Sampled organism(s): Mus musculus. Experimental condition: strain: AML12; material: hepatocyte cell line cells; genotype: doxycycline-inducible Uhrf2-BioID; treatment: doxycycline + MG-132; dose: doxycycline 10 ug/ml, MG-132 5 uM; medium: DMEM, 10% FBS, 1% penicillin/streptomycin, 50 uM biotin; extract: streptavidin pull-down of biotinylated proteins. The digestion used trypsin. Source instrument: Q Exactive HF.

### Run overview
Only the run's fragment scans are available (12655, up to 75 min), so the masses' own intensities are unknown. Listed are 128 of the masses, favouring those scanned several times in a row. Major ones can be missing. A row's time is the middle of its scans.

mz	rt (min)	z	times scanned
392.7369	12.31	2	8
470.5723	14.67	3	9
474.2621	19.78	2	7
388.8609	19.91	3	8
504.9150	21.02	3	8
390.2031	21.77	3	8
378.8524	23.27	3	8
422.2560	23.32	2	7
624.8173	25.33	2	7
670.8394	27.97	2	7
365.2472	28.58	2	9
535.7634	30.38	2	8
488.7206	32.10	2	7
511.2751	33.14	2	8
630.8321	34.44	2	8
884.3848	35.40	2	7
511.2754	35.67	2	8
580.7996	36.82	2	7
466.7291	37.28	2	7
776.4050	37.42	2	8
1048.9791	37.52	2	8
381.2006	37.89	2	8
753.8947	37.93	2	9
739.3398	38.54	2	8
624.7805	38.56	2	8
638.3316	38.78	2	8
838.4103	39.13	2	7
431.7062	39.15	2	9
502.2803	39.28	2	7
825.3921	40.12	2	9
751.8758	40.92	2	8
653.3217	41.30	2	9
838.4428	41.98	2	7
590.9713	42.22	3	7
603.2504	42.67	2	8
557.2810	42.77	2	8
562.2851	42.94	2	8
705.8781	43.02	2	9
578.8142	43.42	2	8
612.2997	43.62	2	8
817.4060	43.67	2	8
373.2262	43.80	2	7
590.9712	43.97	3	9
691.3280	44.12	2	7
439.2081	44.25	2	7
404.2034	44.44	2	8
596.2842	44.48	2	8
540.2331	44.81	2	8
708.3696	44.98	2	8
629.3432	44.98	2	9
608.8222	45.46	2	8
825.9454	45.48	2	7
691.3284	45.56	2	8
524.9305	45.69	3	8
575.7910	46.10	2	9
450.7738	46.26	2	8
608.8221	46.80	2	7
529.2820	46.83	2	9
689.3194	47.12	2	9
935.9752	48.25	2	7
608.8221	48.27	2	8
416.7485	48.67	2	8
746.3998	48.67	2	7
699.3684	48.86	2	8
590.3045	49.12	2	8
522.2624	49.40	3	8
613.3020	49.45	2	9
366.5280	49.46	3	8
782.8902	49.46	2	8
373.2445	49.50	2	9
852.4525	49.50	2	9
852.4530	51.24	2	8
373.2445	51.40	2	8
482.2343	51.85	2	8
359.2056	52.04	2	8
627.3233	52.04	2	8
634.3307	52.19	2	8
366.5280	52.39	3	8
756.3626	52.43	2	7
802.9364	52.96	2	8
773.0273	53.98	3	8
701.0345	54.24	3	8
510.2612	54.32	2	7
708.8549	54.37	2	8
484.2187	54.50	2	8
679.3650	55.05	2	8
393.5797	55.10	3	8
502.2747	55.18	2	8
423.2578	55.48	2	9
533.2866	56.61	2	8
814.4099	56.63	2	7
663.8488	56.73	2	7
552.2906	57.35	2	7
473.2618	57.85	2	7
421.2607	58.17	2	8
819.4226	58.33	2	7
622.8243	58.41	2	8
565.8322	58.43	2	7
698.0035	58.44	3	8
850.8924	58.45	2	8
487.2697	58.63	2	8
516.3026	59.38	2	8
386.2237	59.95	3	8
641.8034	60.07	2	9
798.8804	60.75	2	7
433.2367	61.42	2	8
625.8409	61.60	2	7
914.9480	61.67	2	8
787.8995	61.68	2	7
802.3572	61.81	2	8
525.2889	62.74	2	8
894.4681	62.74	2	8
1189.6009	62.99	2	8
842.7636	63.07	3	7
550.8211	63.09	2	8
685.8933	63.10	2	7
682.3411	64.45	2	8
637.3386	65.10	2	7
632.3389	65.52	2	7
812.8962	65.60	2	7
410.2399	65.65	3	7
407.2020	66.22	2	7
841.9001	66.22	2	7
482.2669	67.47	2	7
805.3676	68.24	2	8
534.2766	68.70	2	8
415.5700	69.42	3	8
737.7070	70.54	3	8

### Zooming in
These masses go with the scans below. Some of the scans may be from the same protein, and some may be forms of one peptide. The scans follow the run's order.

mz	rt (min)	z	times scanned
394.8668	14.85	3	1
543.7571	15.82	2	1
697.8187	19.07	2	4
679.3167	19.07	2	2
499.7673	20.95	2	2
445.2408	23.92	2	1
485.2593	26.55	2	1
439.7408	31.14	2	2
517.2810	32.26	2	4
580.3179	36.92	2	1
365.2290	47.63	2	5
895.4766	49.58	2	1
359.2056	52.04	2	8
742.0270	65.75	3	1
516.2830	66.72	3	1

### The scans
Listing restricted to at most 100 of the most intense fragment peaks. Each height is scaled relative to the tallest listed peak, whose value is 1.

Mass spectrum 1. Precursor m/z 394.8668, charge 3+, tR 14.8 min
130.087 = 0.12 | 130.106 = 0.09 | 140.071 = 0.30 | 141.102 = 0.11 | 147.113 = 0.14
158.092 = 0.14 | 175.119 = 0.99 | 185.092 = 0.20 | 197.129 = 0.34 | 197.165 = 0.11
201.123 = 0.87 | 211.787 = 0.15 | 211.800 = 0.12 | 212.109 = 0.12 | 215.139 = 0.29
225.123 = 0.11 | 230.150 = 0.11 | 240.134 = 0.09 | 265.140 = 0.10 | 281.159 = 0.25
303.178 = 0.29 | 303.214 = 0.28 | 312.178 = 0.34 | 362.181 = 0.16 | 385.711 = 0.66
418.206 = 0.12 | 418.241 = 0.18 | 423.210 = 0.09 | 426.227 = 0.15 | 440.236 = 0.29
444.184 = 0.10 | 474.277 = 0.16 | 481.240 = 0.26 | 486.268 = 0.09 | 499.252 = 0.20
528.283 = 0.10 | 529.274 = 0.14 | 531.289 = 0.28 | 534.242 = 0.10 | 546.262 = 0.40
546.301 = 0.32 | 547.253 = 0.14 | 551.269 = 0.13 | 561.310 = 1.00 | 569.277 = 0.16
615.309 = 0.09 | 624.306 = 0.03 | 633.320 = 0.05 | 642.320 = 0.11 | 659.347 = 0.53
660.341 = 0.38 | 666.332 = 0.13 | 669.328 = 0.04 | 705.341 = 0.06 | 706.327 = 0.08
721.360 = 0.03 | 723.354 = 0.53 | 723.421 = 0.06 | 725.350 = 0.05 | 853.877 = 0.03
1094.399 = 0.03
Annotation: 175.119 is y1 +R | 312.178 is y2 +H | 440.236 is y3 +Q | 569.277 is y4 +E | 666.332 is y5 +P | 723.354 is y6 +G | 362.181 is y6++ | 426.227 is y7++ +K | 158.092 is y1-NH3 | 423.210 is y3-NH3 | 212.109 is y3-NH3++ | 551.269 is y4-H2O | 705.341 is y6-H2O | 706.327 is y6-NH3 | 499.252 is b5-H2O | 725.350 is b7-H2O
Sequence: ETTKGPEQHR
Probability: 99%
Protein: Zinc finger protein 516 (Znf516, Q7TSH3)

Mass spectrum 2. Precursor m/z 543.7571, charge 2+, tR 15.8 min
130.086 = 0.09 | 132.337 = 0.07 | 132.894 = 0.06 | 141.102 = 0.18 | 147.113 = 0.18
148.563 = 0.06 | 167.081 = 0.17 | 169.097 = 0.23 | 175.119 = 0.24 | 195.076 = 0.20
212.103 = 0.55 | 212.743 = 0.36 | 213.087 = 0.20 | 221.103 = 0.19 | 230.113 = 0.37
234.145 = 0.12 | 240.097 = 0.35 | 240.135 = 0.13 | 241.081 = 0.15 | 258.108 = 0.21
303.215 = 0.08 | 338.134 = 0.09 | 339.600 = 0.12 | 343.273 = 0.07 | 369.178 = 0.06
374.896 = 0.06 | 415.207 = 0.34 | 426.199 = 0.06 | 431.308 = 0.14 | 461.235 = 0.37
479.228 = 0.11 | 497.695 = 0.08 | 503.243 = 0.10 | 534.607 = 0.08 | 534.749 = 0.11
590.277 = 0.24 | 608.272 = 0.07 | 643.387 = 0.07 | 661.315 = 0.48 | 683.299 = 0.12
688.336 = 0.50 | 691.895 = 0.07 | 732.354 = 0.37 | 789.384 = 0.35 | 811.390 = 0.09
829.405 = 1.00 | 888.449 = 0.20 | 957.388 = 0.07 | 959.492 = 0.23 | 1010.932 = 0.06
Annotation: 147.113 is y1 +K | 461.235 is y4 +GQE | 590.277 is y5 +E | 661.315 is y6 +A | 732.354 is y7 +A | 829.405 is y8 +P | 415.207 is y8++ | 258.108 is b2 +QE | 426.199 is b4 +PA | 683.299 is b7 +AEG | 130.086 is y1-NH3 | 811.390 is y8-H2O | 240.097 is b2-H2O | 241.081 is b2-NH3 | 338.134 is b3-NH3 | 479.228 is b5-H2O | 608.272 is b6-H2O | 230.113 is a2 | 534.749 is prec-H2O++ | 141.102 is PA-CO internal | 169.097 is PA internal | 240.135 is PAA internal | 369.178 is EPAA internal
Sequence: QEPAAEGQEK
Probability: 99%
Protein: Zinc finger protein 516 (Znf516, Q7TSH3)

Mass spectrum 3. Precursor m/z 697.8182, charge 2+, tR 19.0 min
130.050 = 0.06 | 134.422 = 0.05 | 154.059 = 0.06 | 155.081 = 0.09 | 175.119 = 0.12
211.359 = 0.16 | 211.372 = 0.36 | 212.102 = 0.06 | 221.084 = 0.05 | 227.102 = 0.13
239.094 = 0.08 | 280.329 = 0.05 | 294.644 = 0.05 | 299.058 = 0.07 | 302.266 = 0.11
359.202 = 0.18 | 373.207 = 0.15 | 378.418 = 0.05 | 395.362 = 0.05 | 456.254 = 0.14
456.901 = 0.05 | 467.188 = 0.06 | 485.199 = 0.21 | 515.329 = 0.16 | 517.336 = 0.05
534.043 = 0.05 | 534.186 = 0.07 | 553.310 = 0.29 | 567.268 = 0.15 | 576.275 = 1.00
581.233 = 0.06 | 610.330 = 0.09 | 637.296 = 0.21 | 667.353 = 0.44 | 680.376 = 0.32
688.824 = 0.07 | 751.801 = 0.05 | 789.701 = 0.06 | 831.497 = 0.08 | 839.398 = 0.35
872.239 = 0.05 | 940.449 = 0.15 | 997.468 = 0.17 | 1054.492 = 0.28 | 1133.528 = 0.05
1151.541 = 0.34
Annotation: 175.119 is y1 +R | 359.202 is y3 +PS | 456.254 is y4 +P | 553.310 is y5 +P | 610.330 is y6 +G | 667.353 is y7 +G | 839.398 is y9 +GD | 940.449 is y10 +T | 997.468 is y11 +G | 1054.492 is y12 +G | 1151.541 is y13 +P | 576.275 is y13++ | 1133.528 is y13-H2O | 567.268 is y13-H2O++ | 155.081 is PG internal | 212.102 is PGG internal | 227.102 is EP internal | 485.199 is PGGTGD internal
Sequence: GGEPGGTGDGGPPPSR
Probability: 99%
Protein: Segment polarity protein dishevelled homolog DVL-2 (Dvl2, Q60838)

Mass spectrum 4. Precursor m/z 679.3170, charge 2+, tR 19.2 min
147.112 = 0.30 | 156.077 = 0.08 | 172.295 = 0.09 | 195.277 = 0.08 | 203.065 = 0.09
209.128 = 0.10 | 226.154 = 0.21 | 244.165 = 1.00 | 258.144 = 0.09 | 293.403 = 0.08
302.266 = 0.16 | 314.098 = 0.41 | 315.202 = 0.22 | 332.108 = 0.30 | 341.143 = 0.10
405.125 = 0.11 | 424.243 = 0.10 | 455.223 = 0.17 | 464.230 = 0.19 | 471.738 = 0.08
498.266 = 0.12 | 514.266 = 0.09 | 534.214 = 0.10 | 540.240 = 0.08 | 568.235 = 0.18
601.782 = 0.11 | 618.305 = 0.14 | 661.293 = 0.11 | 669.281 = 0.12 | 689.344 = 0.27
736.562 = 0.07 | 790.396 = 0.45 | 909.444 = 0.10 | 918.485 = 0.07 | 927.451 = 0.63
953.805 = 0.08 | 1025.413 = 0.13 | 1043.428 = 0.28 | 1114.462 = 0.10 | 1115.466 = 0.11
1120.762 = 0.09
Annotation: 147.112 is y1 +K | 244.165 is y2 +P | 315.202 is y3 +A | 618.305 is y6 +STD | 689.344 is y7 +A | 790.396 is y8 +T | 927.451 is y9 +H | 464.230 is y9++ | 203.065 is b2 +DS | 332.108 is b3 +E | 568.235 is b5 +VH | 669.281 is b6 +T | 1043.428 is b10 | 1114.462 is b11 +A | 226.154 is y2-H2O | 909.444 is y9-H2O | 455.223 is y9-H2O++ | 314.098 is b3-H2O | 1025.413 is b10-H2O | 540.240 is a5 | 1115.466 is b11 iso1
Sequence: DSEVHTASTDAPK
Probability: 99%
Protein: Zinc finger protein 516 (Znf516, Q7TSH3)

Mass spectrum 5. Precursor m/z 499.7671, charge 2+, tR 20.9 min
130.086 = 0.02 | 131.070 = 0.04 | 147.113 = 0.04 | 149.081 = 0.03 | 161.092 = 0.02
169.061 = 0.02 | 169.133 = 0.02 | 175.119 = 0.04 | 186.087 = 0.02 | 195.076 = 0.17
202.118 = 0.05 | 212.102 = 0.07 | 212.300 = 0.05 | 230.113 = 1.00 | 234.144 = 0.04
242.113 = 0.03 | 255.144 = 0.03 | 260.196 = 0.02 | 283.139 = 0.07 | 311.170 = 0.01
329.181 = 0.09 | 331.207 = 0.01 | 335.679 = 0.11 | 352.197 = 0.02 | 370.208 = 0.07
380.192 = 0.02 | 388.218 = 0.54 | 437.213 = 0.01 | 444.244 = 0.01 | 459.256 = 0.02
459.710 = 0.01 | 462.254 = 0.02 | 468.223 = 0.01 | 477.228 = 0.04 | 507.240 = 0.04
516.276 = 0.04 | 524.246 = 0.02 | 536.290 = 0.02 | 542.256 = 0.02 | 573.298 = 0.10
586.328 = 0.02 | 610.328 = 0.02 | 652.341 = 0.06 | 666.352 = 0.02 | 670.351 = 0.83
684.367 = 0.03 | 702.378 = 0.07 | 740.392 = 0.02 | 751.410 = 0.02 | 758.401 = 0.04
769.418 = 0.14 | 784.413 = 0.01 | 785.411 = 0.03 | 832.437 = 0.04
Annotation: 147.113 is y1 +K | 234.144 is y2 +S | 388.218 is y4 +PG | 459.256 is y5 +A | 516.276 is y6 +G | 573.298 is y7 +G | 670.351 is y8 +P | 335.679 is y8++ | 769.418 is y9 +V | 230.113 is b2 +TQ | 329.181 is b3 +V | 130.086 is y1-NH3 | 370.208 is y4-H2O | 652.341 is y8-H2O | 751.410 is y9-H2O | 212.102 is b2-H2O | 311.170 is b3-H2O | 202.118 is a2 | 186.087 is GGA internal | 242.113 is PGS internal | 283.139 is PGGA internal | 380.192 is PGGAP internal | 437.213 is PGGAPG internal
Sequence: TQVPGGAPGSK
Probability: 99%
Protein: Zinc finger protein 516 (Znf516, Q7TSH3)

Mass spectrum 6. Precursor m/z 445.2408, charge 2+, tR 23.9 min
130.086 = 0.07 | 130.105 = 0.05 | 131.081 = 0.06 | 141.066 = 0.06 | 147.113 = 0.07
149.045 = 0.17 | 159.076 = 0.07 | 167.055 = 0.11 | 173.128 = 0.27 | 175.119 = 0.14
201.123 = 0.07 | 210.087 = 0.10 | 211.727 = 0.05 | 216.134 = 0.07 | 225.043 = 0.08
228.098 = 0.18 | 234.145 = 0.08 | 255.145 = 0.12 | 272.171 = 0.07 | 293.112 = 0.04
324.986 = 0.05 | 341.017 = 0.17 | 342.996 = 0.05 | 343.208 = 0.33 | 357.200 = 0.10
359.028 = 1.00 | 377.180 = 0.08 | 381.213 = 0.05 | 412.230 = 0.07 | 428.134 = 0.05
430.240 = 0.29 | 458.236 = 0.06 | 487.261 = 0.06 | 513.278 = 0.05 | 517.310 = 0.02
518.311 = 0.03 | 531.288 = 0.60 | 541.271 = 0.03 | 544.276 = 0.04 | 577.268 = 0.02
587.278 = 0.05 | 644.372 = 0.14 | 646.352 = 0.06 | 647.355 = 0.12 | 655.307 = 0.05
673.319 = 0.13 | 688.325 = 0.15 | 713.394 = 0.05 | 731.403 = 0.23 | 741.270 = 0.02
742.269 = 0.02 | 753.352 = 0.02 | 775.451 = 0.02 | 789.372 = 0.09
Annotation: 175.119 is y1 +R | 272.171 is y2 +P | 430.240 is y4 +GT | 531.288 is y5 +T | 644.372 is y6 +L | 731.403 is y7 +S | 159.076 is b2 +GT | 255.145 is y2-NH3 | 412.230 is y4-H2O | 513.278 is y5-H2O | 713.394 is y7-H2O | 357.200 is y7-H2O++ | 141.066 is b2-H2O | 228.098 is b3-H2O | 131.081 is a2
Sequence: GTSLTGTPR
Probability: 99%
Protein: Zinc finger protein 516 (Znf516, Q7TSH3)
Probably co-isolated: VTTEDPAR, 2+, precursor 444.73. Ions: 201.123 is b2 | 343.208 is y3 | 458.236 is y4 | 587.278 is y5 | 688.325 is y6 | 789.372 is y7

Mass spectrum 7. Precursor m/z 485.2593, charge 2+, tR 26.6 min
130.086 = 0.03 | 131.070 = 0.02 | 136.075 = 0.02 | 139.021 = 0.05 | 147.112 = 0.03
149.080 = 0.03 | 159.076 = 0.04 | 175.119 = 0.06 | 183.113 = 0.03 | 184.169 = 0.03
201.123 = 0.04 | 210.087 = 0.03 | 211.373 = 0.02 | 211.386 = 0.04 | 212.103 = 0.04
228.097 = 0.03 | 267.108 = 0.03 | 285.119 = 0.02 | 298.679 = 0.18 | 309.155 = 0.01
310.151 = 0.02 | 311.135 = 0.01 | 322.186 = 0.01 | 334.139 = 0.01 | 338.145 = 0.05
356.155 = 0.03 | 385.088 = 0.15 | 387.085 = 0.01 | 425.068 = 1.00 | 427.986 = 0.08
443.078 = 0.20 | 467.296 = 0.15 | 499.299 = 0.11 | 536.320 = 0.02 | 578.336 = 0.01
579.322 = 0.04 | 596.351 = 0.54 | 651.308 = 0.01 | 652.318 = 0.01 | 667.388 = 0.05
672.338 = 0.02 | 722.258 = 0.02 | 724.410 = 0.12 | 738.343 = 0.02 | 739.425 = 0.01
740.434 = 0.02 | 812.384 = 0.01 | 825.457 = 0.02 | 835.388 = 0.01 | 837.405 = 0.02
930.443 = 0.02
Annotation: 175.119 is y1 +R | 499.299 is y4 +PNL | 596.351 is y5 +P | 298.679 is y5++ | 667.388 is y6 +A | 724.410 is y7 +G | 825.457 is y8 +T | 579.322 is y5-NH3 | 228.097 is b3-H2O | 285.119 is b4-H2O | 356.155 is b5-H2O | 309.155 is PPN internal
Sequence: GSTGAPPNLR
Probability: 99%
Protein: Segment polarity protein dishevelled homolog DVL-2 (Dvl2, Q60838)

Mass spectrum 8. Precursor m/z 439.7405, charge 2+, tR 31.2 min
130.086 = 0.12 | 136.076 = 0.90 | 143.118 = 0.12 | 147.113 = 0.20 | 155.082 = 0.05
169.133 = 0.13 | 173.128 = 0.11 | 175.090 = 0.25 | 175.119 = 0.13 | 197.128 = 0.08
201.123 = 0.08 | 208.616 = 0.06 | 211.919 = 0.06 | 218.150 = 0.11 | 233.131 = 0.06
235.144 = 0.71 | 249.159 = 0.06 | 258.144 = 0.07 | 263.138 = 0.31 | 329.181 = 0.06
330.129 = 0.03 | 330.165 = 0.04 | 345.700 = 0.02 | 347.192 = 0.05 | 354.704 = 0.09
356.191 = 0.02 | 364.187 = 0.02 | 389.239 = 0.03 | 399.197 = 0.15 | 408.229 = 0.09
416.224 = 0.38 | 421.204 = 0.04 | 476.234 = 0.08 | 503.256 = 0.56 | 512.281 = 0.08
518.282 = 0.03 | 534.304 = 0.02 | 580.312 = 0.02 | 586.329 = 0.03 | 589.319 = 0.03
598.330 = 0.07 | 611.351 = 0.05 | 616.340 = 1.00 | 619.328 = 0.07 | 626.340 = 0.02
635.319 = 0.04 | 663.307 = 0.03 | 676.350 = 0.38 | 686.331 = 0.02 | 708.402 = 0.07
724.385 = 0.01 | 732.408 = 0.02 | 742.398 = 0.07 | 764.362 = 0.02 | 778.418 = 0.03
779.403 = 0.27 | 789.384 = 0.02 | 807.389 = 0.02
Annotation: 175.119 is y1 +R | 416.224 is y4 +PGS | 208.616 is y4++ | 503.256 is y5 +S | 616.340 is y6 +L | 779.403 is y7 +Y | 263.138 is b2 +VY | 399.197 is y4-NH3 | 598.330 is y6-H2O | 235.144 is a2 | 155.082 is PG internal | 173.128 is LS-CO internal | 201.123 is LS internal | 364.187 is YLS internal | 136.076 is Imm-Y
Sequence: VYLSPGSR
Probability: 99%
Protein: Cyclin-dependent kinase inhibitor 1 (Cdkn1a, P39689)
Probably co-isolated: AMSLEEAK, 2+, precursor 439.72. Ions: 147.113 is y1 | 218.150 is y2 | 347.192 is y3 | 476.234 is y4 | 589.319 is y5 | 676.350 is y6 | 807.389 is y7

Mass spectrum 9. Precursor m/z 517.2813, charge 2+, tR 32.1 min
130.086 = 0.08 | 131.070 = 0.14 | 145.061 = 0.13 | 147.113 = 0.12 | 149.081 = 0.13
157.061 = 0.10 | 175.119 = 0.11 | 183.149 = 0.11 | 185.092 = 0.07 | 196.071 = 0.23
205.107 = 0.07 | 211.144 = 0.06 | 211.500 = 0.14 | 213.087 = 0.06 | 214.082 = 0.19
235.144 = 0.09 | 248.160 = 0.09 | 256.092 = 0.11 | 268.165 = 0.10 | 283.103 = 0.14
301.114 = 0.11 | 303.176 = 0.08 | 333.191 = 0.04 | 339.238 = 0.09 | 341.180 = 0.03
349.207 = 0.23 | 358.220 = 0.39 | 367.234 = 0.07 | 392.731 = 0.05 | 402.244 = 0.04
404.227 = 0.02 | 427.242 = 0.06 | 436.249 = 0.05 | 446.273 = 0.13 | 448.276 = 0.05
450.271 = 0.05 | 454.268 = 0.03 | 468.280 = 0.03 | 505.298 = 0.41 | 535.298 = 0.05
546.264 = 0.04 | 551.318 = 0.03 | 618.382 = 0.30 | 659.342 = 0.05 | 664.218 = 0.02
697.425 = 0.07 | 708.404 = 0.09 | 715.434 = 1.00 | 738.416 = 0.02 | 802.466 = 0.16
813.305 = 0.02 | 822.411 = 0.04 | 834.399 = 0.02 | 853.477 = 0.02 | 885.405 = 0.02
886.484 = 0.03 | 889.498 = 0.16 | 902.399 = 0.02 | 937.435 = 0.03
Annotation: 147.113 is y1 +K | 248.160 is y2 +T | 349.207 is y3 +T | 448.276 is y4 +V | 505.298 is y5 +G | 618.382 is y6 +L | 715.434 is y7 +P | 358.220 is y7++ | 802.466 is y8 +S | 889.498 is y9 +S | 145.061 is b2 +GS | 130.086 is y1-NH3 | 697.425 is y7-H2O | 392.731 is y8-H2O++ | 436.249 is y9-H2O++ | 214.082 is b3-H2O | 301.114 is b4-H2O | 183.149 is PL-CO internal | 185.092 is SP internal | 211.144 is PL internal | 268.165 is PLG internal | 367.234 is PLGV internal | 468.280 is PLGVT internal
Sequence: GSSSPLGVTTK
Probability: 99%
Protein: Zinc finger protein 516 (Znf516, Q7TSH3)

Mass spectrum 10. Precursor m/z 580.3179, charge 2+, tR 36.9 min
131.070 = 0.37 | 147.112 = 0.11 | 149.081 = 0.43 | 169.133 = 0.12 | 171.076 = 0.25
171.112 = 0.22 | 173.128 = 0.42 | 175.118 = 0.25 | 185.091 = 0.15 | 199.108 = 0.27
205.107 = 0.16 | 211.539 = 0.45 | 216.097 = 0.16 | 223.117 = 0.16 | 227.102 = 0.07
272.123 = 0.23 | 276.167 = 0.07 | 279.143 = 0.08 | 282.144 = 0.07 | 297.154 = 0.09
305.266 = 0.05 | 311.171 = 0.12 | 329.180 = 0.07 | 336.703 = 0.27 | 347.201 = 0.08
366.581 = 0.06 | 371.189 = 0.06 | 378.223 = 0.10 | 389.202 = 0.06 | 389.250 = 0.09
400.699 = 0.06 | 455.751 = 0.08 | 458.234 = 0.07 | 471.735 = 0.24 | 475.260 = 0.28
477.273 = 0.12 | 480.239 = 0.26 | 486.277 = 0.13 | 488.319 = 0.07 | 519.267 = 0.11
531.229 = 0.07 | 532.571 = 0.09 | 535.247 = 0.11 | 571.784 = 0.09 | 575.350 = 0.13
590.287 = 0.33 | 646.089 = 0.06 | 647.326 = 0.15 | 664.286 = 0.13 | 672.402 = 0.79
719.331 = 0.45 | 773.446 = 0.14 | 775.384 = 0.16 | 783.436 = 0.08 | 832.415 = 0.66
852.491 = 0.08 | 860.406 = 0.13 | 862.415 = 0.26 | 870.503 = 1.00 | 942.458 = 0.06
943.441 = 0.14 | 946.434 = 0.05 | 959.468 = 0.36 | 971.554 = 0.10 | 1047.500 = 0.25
Annotation: 175.118 is y1 +R | 276.167 is y2 +T | 389.250 is y3 +I | 488.319 is y4 +V | 575.350 is y5 +S | 672.402 is y6 +P | 336.703 is y6++ | 773.446 is y7 +T | 870.503 is y8 +P | 971.554 is y9 +T | 486.277 is y9++ | 378.223 is y7-H2O++ | 852.491 is y8-H2O | 477.273 is y9-H2O++ | 171.076 is b2-H2O | 272.123 is b3-H2O
Sequence: STTPTPSVITR
Probability: 99%
Protein: Zinc finger protein 516 (Znf516, Q7TSH3)
Probably co-isolated: LSQLEDQATR, 2+, precursor 580.80. Ions: 329.180 is b3 | 347.201 is y3 | 475.260 is y4 | 590.287 is y5 | 719.331 is y6 | 832.415 is y7 | 1047.500 is y9

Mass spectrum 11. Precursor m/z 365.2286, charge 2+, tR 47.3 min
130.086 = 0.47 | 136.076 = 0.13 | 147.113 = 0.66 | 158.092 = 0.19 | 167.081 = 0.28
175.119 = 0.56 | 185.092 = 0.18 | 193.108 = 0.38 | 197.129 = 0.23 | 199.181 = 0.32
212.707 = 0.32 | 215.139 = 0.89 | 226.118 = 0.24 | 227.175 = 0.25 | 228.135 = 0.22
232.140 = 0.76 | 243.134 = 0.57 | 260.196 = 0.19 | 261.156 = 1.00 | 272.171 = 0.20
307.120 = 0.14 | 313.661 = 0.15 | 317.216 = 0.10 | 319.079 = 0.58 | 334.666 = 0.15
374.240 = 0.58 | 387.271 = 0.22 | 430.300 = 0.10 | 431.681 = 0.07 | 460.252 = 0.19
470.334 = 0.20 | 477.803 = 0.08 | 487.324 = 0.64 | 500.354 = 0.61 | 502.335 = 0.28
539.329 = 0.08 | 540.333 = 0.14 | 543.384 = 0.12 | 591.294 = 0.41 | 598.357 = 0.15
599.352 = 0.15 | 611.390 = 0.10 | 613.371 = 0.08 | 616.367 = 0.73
Annotation: 147.113 is y1 +K | 260.196 is y2 +I | 317.216 is y3 +G | 430.300 is y4 +L | 487.324 is y5 +G | 616.367 is y6 +E | 243.134 is b2 +LE | 130.086 is y1-NH3 | 598.357 is y6-H2O | 215.139 is a2 | 228.135 is GLG internal
Sequence: LEGLGIK
Probability: 90%
Could also be: LELVAGK 10%
The evidence is split between these peptides.
Protein: Cilium assembly protein DZIP1L (Dzip1l, Q499E4)

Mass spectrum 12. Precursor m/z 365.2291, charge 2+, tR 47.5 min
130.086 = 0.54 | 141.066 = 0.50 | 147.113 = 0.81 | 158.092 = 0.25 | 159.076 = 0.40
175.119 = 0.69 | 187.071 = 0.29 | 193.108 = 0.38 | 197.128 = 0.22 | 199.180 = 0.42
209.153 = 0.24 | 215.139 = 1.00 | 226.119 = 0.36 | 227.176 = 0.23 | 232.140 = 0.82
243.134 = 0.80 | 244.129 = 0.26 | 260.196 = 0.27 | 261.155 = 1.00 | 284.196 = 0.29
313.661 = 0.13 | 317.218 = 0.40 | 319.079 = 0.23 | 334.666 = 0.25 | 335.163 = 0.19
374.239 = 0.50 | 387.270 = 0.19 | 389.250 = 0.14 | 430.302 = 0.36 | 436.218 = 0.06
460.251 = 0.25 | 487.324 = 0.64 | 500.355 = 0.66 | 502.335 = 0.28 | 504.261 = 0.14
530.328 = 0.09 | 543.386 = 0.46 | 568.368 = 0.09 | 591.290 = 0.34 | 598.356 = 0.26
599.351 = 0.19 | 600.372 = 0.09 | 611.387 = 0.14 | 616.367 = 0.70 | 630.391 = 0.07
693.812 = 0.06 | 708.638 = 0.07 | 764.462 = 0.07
The same precursor as scan 11 and at about the same time. The peaks in common include that scan's b2, y1, y2, y3, y4, y5 and y6.
Annotation: 147.113 is y1 +K | 260.196 is y2 +I | 317.218 is y3 +G | 430.302 is y4 +L | 487.324 is y5 +G | 616.367 is y6 +E | 243.134 is b2 +LE | 130.086 is y1-NH3 | 598.356 is y6-H2O | 215.139 is a2 | 284.196 is LGI internal
Sequence: LEGLGIK
Probability: 95%
Protein: Cilium assembly protein DZIP1L (Dzip1l, Q499E4)

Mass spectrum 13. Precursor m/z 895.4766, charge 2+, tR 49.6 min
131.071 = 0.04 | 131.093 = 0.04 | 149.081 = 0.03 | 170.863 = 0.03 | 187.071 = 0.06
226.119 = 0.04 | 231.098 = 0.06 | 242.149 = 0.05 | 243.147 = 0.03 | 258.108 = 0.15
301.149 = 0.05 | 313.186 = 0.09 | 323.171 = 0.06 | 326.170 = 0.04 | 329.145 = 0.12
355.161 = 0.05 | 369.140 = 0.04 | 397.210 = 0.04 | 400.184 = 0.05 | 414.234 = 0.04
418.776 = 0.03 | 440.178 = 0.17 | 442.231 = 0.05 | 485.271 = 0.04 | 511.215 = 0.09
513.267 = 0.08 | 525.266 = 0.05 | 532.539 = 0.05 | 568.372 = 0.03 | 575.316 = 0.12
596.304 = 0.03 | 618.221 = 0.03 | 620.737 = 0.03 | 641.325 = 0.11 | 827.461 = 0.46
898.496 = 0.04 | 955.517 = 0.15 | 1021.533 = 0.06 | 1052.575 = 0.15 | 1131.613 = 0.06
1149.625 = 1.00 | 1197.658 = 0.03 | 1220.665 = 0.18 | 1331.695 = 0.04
Annotation: 827.461 is y8 | 898.496 is y9 +A | 955.517 is y10 +G | 1052.575 is y11 +P | 1149.625 is y12 +P | 575.316 is y12++ | 1220.665 is y13 +A | 187.071 is b2 +GE | 258.108 is b3 +A | 329.145 is b4 +A | 442.231 is b5 +L | 641.325 is b7 +QA | 1131.613 is y12-H2O | 1331.695 is y14-NH3 | 301.149 is a4 | 414.234 is a5 | 226.119 is PGA internal | 242.149 is LQ internal | 313.186 is ALQ internal | 323.171 is APPG internal | 513.267 is PTLNS internal
Sequence: GEAALQAPPGAPPTLNSAK
Probability: 99%
Protein: Zinc finger protein 516 (Znf516, Q7TSH3)

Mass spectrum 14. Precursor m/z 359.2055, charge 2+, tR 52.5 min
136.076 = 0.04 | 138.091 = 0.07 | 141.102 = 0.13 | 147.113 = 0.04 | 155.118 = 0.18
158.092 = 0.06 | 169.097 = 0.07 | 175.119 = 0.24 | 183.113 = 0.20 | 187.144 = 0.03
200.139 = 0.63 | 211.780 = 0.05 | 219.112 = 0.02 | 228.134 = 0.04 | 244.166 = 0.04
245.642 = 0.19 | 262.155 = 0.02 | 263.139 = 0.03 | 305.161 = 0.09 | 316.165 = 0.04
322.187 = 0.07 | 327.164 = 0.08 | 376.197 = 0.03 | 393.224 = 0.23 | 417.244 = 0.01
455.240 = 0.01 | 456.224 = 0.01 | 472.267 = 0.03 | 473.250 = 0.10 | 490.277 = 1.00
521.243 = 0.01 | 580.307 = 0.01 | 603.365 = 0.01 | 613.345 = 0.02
Annotation: none made
Sequence: not identified

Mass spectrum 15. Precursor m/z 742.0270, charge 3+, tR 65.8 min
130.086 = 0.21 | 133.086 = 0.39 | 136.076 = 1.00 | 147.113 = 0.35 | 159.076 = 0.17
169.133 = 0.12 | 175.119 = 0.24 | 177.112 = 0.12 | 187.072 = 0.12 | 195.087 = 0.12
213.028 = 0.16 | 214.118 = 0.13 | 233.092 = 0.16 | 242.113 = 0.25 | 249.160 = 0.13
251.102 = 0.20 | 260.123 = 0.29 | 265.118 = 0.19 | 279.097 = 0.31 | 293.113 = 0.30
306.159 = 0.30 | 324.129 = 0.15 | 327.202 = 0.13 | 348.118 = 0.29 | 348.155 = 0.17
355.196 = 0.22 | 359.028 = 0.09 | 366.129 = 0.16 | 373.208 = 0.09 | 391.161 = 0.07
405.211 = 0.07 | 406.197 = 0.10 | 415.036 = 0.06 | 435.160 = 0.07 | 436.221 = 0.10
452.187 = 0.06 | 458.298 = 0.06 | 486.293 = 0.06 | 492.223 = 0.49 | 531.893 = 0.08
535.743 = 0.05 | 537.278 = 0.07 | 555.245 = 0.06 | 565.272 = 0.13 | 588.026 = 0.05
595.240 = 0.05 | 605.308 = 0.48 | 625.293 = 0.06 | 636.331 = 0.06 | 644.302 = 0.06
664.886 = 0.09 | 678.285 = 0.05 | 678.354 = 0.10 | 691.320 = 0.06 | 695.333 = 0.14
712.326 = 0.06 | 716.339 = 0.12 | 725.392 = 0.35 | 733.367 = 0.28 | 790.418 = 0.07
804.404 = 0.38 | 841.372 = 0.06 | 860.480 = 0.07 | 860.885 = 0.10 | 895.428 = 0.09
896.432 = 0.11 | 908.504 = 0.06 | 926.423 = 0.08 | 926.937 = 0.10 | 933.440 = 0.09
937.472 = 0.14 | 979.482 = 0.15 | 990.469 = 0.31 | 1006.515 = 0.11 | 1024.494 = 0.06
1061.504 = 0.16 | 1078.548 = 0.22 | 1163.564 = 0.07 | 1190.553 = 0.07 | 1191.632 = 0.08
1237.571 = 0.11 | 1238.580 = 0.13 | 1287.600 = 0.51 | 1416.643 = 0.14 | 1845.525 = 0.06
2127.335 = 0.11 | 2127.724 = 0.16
Annotation: 175.119 is y1 +R | 306.159 is y2 +M | 492.223 is y4 +GE | 605.308 is y5 +L | 733.367 is y6 +Q | 804.404 is y7 +A | 933.440 is y8 +E | 990.469 is y9 +G | 1061.504 is y10 +A | 1190.553 is y11 +E | 1287.600 is y12 +P | 644.302 is y12++ | 1416.643 is y13 +E | 926.423 is y17++ | 159.076 is b2 +TG | 260.123 is b3 +T | 373.208 is b4 +L | 486.293 is b5 +I | 937.472 is b9 | 1163.564 is b11 +PE | 895.428 is b18++ | 716.339 is y6-NH3 | 860.885 is y16-H2O++ | 1024.494 is y19-H2O++ | 242.113 is b3-H2O | 355.196 is b4-H2O | 790.418 is b8-H2O | 458.298 is a5 | 324.129 is GHE internal | 452.187 is QGHE internal
Sequence: TGTLIQGHEPEAGEAQLGEMR
Probability: 99%
Protein: Zinc finger protein 516 (Znf516, Q7TSH3)

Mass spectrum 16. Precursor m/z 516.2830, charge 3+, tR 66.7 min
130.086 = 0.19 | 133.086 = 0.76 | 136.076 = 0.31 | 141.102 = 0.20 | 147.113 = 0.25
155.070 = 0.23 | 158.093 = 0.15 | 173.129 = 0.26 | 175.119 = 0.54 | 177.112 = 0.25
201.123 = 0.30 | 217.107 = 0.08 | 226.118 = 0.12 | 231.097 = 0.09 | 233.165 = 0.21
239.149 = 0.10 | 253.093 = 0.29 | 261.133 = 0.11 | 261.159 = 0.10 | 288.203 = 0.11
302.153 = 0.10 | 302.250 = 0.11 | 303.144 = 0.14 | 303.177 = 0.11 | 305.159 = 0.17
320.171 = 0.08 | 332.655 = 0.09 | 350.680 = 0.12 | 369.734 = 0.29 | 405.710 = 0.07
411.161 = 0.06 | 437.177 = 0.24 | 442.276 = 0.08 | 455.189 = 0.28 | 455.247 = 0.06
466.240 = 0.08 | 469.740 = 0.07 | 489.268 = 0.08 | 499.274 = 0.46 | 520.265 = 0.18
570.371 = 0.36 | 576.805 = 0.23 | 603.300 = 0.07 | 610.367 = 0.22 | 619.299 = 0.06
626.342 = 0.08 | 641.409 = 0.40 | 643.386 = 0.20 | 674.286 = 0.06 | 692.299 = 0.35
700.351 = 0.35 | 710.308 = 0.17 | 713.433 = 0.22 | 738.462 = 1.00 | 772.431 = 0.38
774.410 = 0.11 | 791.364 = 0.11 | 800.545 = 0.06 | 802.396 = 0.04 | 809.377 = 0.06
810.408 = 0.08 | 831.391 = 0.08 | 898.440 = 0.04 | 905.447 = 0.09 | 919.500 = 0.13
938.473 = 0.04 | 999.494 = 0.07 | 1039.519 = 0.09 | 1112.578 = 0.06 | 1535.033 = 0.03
Annotation: 147.113 is y1 +K | 570.371 is y5 | 641.409 is y6 +A | 738.462 is y7 +P | 369.734 is y7++ | 253.093 is b2 +DH | 455.189 is b4 +TT | 710.308 is b7 +PGT | 809.377 is b8 +V | 130.086 is y1-NH3 | 437.177 is b4-H2O | 692.299 is b7-H2O | 791.364 is b8-H2O | 226.118 is PAG internal
Sequence: DHTTPGTVPAGPLRK
Probability: 99%
Protein: Zinc finger protein 516 (Znf516, Q7TSH3)

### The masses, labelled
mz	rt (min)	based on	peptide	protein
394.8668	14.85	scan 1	ETTKGPEQHR	Znf516
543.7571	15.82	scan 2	QEPAAEGQEK	Znf516
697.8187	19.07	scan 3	GGEPGGTGDGGPPPSR	Dvl2
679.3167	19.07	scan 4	DSEVHTASTDAPK	Znf516
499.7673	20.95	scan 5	TQVPGGAPGSK	Znf516
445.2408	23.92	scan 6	GTSLTGTPR	Znf516
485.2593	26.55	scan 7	GSTGAPPNLR	Dvl2
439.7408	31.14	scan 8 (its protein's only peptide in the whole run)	VYLSPGSR	Cdkn1a (rests on one peptide)
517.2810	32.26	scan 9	GSSSPLGVTTK	Znf516
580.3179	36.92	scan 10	STTPTPSVITR	Znf516
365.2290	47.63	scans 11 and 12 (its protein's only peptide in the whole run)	LEGLGIK	Dzip1l (rests on one peptide)
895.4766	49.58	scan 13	GEAALQAPPGAPPTLNSAK	Znf516
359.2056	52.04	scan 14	unassigned	-
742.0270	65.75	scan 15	TGTLIQGHEPEAGEAQLGEMR	Znf516
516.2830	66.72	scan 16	DHTTPGTVPAGPLRK	Znf516

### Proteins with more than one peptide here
- Scans 1, 2, 4, 5, 6, 9, 10, 13, 15 and 16: 10 peptides of Zinc finger protein 516 (Znf516, Q7TSH3). These scans cover residues 86-106, 647-656, 831-852, 921-931, 1014-1042, 1076-1084, 1125-1137 and 1141-1155 of its 1157 residues.
- Scans 3 and 7: 2 peptides of Segment polarity protein dishevelled homolog DVL-2 (Dvl2, Q60838). These scans cover residues 634-659 of its 736 residues.